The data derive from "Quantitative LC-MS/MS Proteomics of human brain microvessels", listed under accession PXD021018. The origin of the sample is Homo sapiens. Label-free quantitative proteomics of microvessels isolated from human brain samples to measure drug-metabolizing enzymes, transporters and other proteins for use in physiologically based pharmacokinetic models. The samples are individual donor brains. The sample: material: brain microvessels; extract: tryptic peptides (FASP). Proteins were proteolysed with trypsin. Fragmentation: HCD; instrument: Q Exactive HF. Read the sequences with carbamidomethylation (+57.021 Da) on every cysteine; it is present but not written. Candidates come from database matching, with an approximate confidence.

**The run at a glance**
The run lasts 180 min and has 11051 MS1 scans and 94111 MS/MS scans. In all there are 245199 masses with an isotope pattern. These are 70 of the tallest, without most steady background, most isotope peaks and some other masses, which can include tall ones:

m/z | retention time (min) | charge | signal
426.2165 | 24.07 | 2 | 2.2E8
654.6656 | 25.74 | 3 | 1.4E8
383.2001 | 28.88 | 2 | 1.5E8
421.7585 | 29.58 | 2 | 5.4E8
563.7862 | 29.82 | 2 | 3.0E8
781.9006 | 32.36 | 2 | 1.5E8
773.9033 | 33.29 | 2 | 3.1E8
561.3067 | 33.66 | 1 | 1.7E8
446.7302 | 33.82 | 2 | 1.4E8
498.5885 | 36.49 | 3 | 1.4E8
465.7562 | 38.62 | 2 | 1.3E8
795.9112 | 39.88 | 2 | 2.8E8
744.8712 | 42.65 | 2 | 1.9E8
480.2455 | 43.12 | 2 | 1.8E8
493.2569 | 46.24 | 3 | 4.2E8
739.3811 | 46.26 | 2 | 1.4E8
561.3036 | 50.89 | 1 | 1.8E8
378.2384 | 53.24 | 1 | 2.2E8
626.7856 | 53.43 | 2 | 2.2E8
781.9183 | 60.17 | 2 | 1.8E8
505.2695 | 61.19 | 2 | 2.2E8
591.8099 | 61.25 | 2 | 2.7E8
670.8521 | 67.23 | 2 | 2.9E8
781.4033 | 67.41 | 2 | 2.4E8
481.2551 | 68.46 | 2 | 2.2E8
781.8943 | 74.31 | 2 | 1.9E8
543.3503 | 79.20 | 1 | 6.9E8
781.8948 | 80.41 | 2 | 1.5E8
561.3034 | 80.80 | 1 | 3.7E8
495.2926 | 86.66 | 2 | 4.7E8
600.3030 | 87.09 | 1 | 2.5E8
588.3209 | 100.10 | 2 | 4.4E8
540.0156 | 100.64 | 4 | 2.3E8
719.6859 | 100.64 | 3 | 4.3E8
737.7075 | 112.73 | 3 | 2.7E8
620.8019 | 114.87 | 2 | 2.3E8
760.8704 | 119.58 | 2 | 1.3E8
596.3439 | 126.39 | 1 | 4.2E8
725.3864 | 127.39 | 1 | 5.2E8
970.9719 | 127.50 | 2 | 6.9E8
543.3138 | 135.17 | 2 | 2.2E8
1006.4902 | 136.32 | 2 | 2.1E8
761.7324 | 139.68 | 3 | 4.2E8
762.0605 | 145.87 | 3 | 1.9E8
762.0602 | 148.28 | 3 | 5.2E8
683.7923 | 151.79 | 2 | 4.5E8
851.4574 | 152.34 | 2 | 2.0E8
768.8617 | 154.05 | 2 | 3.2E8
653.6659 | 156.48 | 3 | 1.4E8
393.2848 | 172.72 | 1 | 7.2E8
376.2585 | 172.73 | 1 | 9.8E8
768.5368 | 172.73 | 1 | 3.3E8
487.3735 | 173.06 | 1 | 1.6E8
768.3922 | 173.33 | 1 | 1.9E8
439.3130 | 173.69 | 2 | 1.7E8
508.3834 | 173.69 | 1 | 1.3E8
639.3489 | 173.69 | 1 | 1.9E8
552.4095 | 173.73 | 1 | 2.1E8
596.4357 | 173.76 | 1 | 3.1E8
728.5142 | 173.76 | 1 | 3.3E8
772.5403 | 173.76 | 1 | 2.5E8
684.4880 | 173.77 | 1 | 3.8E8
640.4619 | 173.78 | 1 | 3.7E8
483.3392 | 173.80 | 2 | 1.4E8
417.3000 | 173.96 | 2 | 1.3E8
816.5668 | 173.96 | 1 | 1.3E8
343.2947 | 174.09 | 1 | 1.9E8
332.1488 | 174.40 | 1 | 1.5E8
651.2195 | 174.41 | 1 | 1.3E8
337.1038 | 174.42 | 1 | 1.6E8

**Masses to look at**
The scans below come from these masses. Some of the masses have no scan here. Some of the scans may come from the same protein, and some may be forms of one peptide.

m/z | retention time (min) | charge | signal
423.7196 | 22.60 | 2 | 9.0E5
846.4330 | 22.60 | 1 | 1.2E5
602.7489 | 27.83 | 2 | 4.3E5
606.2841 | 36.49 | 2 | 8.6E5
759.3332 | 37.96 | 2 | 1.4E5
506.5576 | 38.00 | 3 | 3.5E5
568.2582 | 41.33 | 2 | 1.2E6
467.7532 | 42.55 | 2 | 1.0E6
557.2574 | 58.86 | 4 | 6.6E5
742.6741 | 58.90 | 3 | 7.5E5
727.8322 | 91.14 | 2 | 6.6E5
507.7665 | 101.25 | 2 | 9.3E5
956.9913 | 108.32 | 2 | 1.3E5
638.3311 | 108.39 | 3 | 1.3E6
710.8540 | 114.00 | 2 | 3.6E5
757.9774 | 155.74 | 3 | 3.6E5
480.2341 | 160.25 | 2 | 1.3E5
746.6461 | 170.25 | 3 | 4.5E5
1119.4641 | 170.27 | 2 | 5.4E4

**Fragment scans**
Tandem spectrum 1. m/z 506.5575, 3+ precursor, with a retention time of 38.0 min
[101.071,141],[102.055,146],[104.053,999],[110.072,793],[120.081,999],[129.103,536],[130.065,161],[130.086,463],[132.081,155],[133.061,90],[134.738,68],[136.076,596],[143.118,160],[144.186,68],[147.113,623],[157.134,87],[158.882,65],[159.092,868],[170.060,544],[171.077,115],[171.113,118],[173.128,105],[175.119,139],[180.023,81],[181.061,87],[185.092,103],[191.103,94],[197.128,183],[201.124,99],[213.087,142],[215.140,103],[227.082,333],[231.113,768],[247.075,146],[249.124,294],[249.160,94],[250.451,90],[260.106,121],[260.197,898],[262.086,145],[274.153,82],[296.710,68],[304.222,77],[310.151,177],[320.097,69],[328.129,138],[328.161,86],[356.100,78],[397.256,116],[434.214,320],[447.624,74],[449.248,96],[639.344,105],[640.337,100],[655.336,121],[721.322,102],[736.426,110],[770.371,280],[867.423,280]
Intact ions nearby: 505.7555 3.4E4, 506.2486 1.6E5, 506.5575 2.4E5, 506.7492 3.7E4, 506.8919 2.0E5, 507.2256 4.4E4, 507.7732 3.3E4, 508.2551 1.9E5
Match: EFMQDPDEEHLK - 0.99
Protein: PDZ and LIM domain protein 7 (PDLIM7, Q9NR12)
Annotation: 104.05 = M immonium, 120.08 = F immonium, 260.20 = y2, 110.07 = H immonium, 147.11 = y1, 129.10 = y1-H2O, 130.09 = y1-NH3, 434.21 = y7 2+, 249.12 = a2, 867.42 = y7, 770.37 = y6, 102.06 = a1, 213.09 = int DP, 101.07 = Q immonium, 260.11 = int MQ, 655.34 = y5, 397.26 = y3, 185.09 = int DP-CO

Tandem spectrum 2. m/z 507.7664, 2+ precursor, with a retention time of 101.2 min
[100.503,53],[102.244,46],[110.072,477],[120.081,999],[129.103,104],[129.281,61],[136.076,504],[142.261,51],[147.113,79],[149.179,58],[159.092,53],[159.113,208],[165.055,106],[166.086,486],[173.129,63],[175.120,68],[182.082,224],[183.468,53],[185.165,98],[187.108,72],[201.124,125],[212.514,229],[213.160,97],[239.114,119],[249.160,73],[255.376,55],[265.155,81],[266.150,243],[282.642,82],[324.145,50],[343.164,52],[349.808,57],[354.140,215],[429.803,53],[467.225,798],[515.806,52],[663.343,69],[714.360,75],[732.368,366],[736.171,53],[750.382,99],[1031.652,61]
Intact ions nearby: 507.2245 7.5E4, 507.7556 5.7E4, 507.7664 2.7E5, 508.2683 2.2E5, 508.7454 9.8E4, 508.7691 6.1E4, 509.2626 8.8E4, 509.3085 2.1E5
Match: HTDLPVSVF - 0.99
Protein: COP9 signalosome complex subunit 6 (COPS6, Q7L5N1)
Annotation: 120.08 = F immonium, 467.23 = b4, 166.09 = y1, 110.07 = H immonium, 732.37 = b7-H2O, 354.14 = b3, 159.11 = int VS-CO, 239.11 = b2, 750.38 = b7, 282.64 = b5 2+, 265.16 = y2, 187.11 = int VS, 663.34 = b6

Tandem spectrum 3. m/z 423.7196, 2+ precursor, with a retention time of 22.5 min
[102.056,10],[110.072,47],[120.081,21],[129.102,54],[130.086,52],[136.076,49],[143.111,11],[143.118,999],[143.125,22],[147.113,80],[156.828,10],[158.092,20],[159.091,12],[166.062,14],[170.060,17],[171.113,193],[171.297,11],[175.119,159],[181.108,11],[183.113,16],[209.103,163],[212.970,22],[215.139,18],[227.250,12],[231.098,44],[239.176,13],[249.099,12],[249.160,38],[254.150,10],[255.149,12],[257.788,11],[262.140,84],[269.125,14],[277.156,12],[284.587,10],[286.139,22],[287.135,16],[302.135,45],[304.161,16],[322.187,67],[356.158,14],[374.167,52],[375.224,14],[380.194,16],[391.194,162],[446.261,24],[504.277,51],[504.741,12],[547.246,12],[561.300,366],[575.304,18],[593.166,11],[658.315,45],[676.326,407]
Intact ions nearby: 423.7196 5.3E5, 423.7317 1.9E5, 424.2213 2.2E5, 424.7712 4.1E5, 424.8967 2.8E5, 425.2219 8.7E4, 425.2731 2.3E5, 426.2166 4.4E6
Match: GLDGLSER - 0.99
Protein: Fructose-bisphosphate aldolase A (ALDOA, P04075) (or a close relative)
Annotation: 143.12 = a2, 676.33 = y6, 561.30 = y5, 171.11 = b2, 391.19 = y3, 175.12 = y1, 374.17 = y3-NH3, 504.28 = y4, 658.32 = y6-H2O, 286.14 = b3, 158.09 = y1-NH3, 287.14 = y2-NH3, 304.16 = y2, 102.06 = E immonium

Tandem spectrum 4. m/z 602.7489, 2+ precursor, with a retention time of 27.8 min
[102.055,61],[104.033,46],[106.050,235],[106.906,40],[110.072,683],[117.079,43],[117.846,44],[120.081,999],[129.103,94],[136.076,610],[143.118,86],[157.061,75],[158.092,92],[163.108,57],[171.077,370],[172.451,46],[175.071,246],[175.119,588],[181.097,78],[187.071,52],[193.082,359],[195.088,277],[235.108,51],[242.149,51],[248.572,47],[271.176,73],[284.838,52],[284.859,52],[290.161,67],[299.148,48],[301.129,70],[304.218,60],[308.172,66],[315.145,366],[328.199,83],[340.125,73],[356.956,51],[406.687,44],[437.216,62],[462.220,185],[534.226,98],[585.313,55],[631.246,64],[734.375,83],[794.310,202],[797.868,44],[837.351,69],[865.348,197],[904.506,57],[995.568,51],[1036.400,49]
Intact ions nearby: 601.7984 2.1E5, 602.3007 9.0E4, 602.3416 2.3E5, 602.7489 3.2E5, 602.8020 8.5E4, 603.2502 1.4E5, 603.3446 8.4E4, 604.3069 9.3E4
Match: YQSHDYAFSS - 0.99
Protein: Prenylcysteine oxidase 1 (PCYOX1, Q9UHG3)
Annotation: 120.08 = F immonium, 110.07 = H immonium, 136.08 = Y immonium, 193.08 = y2, 175.07 = y2-H2O, 106.05 = y1, 794.31 = b6, 865.35 = b7, 340.13 = int SHD, 837.35 = a7, 631.25 = b5, 235.11 = int YA

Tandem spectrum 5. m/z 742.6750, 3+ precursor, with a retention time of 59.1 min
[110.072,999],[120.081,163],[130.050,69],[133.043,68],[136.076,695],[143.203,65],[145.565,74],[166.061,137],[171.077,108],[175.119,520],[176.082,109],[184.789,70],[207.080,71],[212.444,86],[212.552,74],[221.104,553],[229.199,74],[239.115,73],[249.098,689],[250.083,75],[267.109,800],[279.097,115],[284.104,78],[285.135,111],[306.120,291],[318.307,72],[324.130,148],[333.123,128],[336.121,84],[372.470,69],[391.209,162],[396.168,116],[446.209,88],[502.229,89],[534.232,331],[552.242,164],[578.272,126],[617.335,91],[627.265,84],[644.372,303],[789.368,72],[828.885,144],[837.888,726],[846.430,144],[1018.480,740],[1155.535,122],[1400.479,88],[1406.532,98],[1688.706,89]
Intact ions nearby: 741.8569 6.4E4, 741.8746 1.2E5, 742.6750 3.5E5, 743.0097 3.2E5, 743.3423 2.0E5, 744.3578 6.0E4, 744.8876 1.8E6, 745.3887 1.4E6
Match: EHGIDPTGTYHGDSDLQLDR - 0.90
Protein: Tubulin beta chain (TUBB, P07437)
Annotation: 110.07 = H immonium, 267.11 = b2, 1018.48 = y9, 837.89 = y15 2+, 136.08 = Y immonium, 249.10 = b2-H2O, 175.12 = y1, 534.23 = b5-H2O, 644.37 = y5, 306.12 = b3-H2O, 552.24 = b5, 324.13 = b3, 828.89 = y15-H2O 2+, 846.43 = y7, 578.27 = y10 2+, 1155.54 = y10, 239.12 = a2, 789.37 = y14 2+

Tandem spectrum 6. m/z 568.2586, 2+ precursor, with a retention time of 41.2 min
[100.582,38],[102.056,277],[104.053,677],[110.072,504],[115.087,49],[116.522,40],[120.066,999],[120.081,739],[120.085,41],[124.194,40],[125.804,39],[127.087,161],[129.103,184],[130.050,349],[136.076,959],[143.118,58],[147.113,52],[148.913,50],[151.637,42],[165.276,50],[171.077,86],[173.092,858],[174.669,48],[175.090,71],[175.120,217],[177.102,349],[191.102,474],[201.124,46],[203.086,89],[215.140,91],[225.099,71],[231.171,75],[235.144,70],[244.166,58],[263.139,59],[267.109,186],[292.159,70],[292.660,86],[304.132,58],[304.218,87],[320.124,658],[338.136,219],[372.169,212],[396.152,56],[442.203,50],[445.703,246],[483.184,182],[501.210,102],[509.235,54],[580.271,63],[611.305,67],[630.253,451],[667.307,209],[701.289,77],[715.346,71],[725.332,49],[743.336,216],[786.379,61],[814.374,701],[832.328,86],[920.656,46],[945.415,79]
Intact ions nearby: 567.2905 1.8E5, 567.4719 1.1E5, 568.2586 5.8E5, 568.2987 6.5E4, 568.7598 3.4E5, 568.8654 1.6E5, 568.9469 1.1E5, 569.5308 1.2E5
Match: FSHEEIAMAT - 0.99
Protein: Fructose-bisphosphate aldolase A (ALDOA, P04075)
Annotation: 120.07 = y1, 173.09 = y2-H2O, 120.08 = F immonium, 814.37 = b7, 104.05 = M immonium, 110.07 = H immonium, 191.10 = y2, 630.25 = b5, 102.06 = y1-H2O, 743.34 = b6, 372.17 = b3, 267.11 = int HE, 483.18 = int SHEE, 501.21 = b4, 203.09 = int AM, 945.42 = b8, 175.09 = int AM-CO, 715.35 = a6, 225.10 = int SH, 786.38 = a7, 304.13 = y3-H2O, 396.15 = int HEE, 509.24 = int HEEI, 442.20 = y8-H2O 2+, 725.33 = b6-H2O

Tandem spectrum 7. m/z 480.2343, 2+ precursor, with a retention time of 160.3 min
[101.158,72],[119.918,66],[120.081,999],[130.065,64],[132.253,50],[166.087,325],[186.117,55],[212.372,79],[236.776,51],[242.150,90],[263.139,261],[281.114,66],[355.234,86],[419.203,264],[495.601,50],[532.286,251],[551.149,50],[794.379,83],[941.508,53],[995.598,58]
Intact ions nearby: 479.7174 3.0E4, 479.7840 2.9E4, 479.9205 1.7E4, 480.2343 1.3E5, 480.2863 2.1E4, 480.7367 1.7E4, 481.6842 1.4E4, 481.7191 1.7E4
Match: RFDLFDF - 0.98
Protein: Cytoplasmic FMR1-interacting protein 2 (CYFIP2, Q96F07)
Annotation: 120.08 = F immonium, 166.09 = y1, 419.20 = b3, 532.29 = b4, 794.38 = b6, 281.11 = y2

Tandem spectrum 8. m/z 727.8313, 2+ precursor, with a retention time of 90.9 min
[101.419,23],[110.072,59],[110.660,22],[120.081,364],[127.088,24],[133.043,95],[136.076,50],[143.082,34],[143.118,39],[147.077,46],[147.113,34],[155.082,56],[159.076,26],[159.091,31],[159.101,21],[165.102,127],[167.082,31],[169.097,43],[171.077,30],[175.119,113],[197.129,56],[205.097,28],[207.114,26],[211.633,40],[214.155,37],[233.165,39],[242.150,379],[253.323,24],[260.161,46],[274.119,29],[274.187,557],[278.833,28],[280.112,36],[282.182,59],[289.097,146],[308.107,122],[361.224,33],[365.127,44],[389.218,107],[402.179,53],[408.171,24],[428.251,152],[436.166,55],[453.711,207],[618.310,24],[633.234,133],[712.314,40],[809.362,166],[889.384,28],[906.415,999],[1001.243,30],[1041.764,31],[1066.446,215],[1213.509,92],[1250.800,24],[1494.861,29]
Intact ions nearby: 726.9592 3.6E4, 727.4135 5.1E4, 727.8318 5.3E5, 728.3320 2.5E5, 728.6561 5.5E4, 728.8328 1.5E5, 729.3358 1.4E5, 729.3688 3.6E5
Match: GAIFCPPCYDVR - 0.99
Protein: PDZ and LIM domain protein 7 (PDLIM7, Q9NR12)
Annotation: 906.42 = y7, 274.19 = y2, 242.15 = b3, 120.08 = F immonium, 1066.45 = b9, 453.71 = y7 2+, 809.36 = y6, 633.23 = int PPCYD, 308.11 = int FC, 175.12 = y1, 389.22 = b4, 133.04 = C(cam) immonium, 1213.51 = y9, 136.08 = Y immonium, 712.31 = y5, 214.16 = a3, 280.11 = int FC-CO, 361.22 = a4, 889.38 = y7-NH3

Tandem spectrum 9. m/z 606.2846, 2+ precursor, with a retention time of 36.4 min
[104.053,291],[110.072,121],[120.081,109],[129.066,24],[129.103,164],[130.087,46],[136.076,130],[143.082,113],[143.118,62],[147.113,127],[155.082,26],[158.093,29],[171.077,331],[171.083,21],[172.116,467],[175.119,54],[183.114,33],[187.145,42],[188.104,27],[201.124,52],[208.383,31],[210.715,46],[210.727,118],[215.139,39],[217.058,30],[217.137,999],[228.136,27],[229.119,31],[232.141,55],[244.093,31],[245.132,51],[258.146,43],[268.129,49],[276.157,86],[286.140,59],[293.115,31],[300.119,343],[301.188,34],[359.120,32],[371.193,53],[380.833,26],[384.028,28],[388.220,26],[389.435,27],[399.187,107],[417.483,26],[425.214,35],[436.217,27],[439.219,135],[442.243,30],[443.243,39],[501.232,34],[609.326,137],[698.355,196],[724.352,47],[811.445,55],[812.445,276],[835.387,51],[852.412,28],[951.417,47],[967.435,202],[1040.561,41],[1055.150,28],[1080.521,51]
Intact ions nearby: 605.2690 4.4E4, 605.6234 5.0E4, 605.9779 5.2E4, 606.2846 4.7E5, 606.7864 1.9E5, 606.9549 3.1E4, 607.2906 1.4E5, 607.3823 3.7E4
Match: MIDQDGLYEK - 0.99
Protein: Prenylcysteine oxidase 1 (PCYOX1, Q9UHG3)
Annotation: 217.14 = a2, 104.05 = M immonium, 967.44 = y8, 129.10 = y1-H2O, 609.33 = y5, 439.22 = y3, 136.08 = Y immonium, 147.11 = y1, 276.16 = y2, 286.14 = int DGL, 1080.52 = y9, 245.13 = b2, 835.39 = y7-NH3, 724.35 = y6, 130.09 = y1-NH3, 258.15 = y2-H2O, 359.12 = int DQD, 852.41 = y7

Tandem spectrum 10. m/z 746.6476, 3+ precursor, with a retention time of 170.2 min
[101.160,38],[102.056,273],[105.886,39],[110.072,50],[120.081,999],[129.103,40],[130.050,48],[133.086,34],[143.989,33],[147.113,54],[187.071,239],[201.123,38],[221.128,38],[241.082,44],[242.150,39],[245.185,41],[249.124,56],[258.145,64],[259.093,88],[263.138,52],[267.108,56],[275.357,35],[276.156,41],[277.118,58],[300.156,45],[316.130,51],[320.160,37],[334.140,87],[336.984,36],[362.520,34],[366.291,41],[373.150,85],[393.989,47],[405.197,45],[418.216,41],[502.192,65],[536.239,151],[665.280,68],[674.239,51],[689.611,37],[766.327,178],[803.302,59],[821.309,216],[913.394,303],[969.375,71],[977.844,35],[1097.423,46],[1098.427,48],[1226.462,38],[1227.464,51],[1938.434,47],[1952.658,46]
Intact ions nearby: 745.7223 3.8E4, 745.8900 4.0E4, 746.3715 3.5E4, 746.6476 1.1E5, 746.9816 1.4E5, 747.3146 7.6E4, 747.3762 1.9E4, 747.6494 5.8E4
Match: EHYDEFFEEVFTEMEEK - 0.99
Protein: Splicing factor U2AF 35 kDa subunit (U2AF1, Q01081)
Annotation: 120.08 = F immonium, 913.39 = y7, 102.06 = a1, 821.31 = b6, 766.33 = y6, 536.24 = y4, 259.09 = int EE, 665.28 = y5, 258.15 = y2-H2O, 803.30 = b6-H2O, 277.12 = int EF, 267.11 = b2, 249.12 = int FT, 147.11 = y1, 674.24 = b5, 1227.46 = b9 isotope, 110.07 = H immonium, 1098.43 = b8 isotope, 1097.42 = b8, 405.20 = y3, 241.08 = int EE-H2O, 276.16 = y2, 129.10 = y1-H2O, 1226.46 = b9, 221.13 = int FT-CO

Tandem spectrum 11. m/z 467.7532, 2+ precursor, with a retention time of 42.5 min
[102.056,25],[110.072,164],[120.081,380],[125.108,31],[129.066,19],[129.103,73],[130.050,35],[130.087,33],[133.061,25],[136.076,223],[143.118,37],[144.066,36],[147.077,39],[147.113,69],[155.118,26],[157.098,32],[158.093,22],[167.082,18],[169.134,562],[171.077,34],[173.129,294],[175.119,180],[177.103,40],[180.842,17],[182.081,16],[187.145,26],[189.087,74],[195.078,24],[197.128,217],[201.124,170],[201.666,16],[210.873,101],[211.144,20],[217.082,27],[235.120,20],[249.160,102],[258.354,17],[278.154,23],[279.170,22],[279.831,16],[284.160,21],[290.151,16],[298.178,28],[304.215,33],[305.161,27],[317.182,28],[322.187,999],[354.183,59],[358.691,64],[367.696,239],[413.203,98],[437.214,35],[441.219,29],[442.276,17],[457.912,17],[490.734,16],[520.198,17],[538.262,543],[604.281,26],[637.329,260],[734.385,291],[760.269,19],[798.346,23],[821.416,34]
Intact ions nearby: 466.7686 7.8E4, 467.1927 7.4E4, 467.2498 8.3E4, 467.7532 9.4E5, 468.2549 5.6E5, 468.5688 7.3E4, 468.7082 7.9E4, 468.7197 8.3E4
Match: LSPVTDFR - 0.99
Protein: Splicing factor U2AF 35 kDa subunit (U2AF1, Q01081) (or a close relative)
Annotation: 322.19 = y2, 169.13 = int PV-CO, 538.26 = y4, 120.08 = F immonium, 173.13 = a2, 734.39 = y6, 637.33 = y5, 367.70 = y6 2+, 197.13 = int PV, 175.12 = y1, 201.12 = b2, 413.20 = int PVTD, 189.09 = int TD-CO, 358.69 = y6-H2O 2+, 437.21 = y3, 821.42 = y7, 298.18 = b3, 305.16 = y2-NH3, 217.08 = int TD, 158.09 = y1-NH3, 284.16 = int SPV

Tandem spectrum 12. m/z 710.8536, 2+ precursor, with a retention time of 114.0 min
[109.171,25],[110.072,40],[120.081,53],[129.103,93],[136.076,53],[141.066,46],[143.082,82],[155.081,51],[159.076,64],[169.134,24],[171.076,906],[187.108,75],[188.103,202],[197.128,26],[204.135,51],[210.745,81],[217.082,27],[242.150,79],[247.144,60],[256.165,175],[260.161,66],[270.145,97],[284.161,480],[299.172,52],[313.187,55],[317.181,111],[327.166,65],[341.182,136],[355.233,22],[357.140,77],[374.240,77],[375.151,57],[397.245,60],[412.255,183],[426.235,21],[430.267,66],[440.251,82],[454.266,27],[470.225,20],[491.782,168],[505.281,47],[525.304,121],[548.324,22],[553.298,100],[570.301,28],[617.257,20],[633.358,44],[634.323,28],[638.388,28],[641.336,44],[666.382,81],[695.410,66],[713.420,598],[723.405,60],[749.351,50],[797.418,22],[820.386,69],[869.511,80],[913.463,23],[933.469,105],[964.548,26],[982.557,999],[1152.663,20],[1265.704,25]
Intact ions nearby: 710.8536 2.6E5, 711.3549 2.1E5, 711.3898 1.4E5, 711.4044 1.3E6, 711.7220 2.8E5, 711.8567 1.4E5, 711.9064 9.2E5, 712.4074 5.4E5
Match: GTDTILADEMGLGK - 0.90
Protein: Chromodomain-helicase-DNA-binding protein 4 (CHD4, Q14839) (or a close relative)
Annotation: 933.47 = y9, 129.10 = y1-H2O, 357.14 = b4-H2O, 374.24 = y4, 187.11 = y2-NH3, 820.39 = y8, 159.08 = b2, 375.15 = b4, 204.14 = y2, 749.35 = y7, 505.28 = y5, 141.07 = b2-H2O, 634.32 = y6, 470.23 = b5-H2O

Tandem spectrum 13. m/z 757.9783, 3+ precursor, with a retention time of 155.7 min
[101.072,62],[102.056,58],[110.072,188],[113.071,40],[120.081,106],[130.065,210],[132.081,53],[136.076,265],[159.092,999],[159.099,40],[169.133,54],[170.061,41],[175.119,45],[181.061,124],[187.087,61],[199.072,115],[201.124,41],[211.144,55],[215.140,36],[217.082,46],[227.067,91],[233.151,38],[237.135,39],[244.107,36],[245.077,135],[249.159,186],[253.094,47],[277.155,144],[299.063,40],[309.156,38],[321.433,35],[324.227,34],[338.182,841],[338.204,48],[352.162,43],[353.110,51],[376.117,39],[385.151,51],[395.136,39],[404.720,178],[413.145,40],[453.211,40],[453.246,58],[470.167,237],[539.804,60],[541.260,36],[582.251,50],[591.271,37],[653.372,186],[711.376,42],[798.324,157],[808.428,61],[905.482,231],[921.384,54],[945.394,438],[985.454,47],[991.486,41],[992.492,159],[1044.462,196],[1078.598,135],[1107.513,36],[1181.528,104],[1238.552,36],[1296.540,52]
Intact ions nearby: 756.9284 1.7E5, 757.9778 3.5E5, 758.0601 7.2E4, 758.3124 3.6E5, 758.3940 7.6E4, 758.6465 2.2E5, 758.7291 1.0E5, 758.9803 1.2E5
Match: EDWGMEDIDHVFSEEDYR - 0.99
Protein: Chromodomain-helicase-DNA-binding protein 4 (CHD4, Q14839)
Annotation: 159.09 = W immonium, 338.18 = y2, 945.39 = y7, 136.08 = Y immonium, 470.17 = b4-H2O, 1044.46 = y8, 110.07 = H immonium, 798.32 = y6, 245.08 = b2, 120.08 = F immonium, 1181.53 = y9, 227.07 = b2-H2O, 102.06 = a1, 921.38 = y15 2+, 1296.54 = y10, 582.25 = y4, 253.09 = int DH, 217.08 = a2, 175.12 = y1, 352.16 = int DHV, 453.21 = y3, 413.15 = b3-H2O, 376.12 = int MED, 237.14 = int HV, 591.27 = y9 2+, 244.11 = int WG

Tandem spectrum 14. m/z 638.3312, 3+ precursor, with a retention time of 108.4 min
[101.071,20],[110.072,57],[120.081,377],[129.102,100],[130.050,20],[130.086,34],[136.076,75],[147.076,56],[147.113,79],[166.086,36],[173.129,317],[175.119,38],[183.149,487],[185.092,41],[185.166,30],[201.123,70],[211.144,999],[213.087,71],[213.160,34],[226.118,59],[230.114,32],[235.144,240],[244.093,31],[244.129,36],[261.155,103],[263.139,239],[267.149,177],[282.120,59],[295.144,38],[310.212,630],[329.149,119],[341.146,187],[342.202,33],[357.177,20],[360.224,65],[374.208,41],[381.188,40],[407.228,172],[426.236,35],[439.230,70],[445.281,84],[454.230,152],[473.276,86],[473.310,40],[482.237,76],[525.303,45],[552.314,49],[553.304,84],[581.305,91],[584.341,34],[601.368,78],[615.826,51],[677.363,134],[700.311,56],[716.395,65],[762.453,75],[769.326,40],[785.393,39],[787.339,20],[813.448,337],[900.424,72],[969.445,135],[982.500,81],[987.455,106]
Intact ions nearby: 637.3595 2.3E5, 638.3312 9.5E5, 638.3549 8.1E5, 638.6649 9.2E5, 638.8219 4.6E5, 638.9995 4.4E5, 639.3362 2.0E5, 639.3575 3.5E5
Match: SLSGHVGFDSLPDQLVNK - 0.99
Protein: Septin-11 (SEPTIN11, Q9NVA2)
Annotation: 120.08 = F immonium, 813.45 = y7, 173.13 = a2, 341.15 = int PDQ, 407.23 = y7 2+, 454.23 = int LPDQ, 969.45 = b10-H2O, 987.46 = b10, 261.16 = y2, 129.10 = y1-H2O, 581.31 = b6, 147.11 = y1, 601.37 = y5, 482.24 = b5, 900.42 = b9, 201.12 = b2, 716.40 = y6, 360.22 = y3, 282.12 = int SGH, 110.07 = H immonium, 473.31 = y4, 381.19 = int SGHV, 785.39 = b8, 244.13 = y2-NH3, 584.34 = y5-NH3, 130.09 = y1-NH3, 357.18 = int DQL, 101.07 = Q immonium

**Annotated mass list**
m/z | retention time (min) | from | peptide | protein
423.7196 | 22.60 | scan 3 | GLDGLSER | ALDOA (or a close relative)
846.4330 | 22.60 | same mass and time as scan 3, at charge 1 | GLDGLSER | ALDOA (or a close relative)
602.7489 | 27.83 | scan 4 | YQSHDYAFSS | PCYOX1
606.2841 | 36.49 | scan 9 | MIDQDGLYEK | PCYOX1
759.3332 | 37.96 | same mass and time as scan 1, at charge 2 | EFMQDPDEEHLK | PDLIM7
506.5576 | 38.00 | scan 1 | EFMQDPDEEHLK | PDLIM7
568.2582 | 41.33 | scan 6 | FSHEEIAMAT | ALDOA
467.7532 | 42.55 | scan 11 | LSPVTDFR | U2AF1 (or a close relative)
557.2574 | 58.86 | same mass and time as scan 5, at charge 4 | EHGIDPTGTYHGDSDLQLDR | TUBB
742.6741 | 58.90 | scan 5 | EHGIDPTGTYHGDSDLQLDR | TUBB
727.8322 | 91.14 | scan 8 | GAIFCPPCYDVR | PDLIM7
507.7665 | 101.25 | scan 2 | HTDLPVSVF | COPS6
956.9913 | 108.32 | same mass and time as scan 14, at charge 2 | SLSGHVGFDSLPDQLVNK | SEPTIN11
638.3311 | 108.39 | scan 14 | SLSGHVGFDSLPDQLVNK | SEPTIN11
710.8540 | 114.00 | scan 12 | GTDTILADEMGLGK | CHD4 (or a close relative)
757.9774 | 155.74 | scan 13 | EDWGMEDIDHVFSEEDYR | CHD4
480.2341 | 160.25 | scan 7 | RFDLFDF | CYFIP2
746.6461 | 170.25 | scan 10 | EHYDEFFEEVFTEMEEK | U2AF1
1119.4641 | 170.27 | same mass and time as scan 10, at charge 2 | EHYDEFFEEVFTEMEEK | U2AF1

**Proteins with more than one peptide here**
- Scans 1 and 8: 2 peptides of PDZ and LIM domain protein 7 (PDLIM7, Q9NR12). These scans cover residues 177-188 and 325-336 of its 457 residues.
- Scans 3 and 6: 2 peptides of Fructose-bisphosphate aldolase A (ALDOA, P04075). These scans cover residues 127-134 and 244-253 of its 364 residues. 1 of the peptides could also come from a close relative.
- Scans 4 and 9: 2 peptides of Prenylcysteine oxidase 1 (PCYOX1, Q9UHG3). These scans cover residues 169-178 and 491-500 of its 505 residues.
- Scans 10 and 11: 2 peptides of Splicing factor U2AF 35 kDa subunit (U2AF1, Q01081). These scans cover residues 76-92 and 144-151 of its 240 residues. 1 of the peptides could also come from a close relative.
- Scans 12 and 13: 2 peptides of Chromodomain-helicase-DNA-binding protein 4 (CHD4, Q14839). These scans cover residues 156-173 and 744-757 of its 1912 residues. 1 of the peptides could also come from a close relative.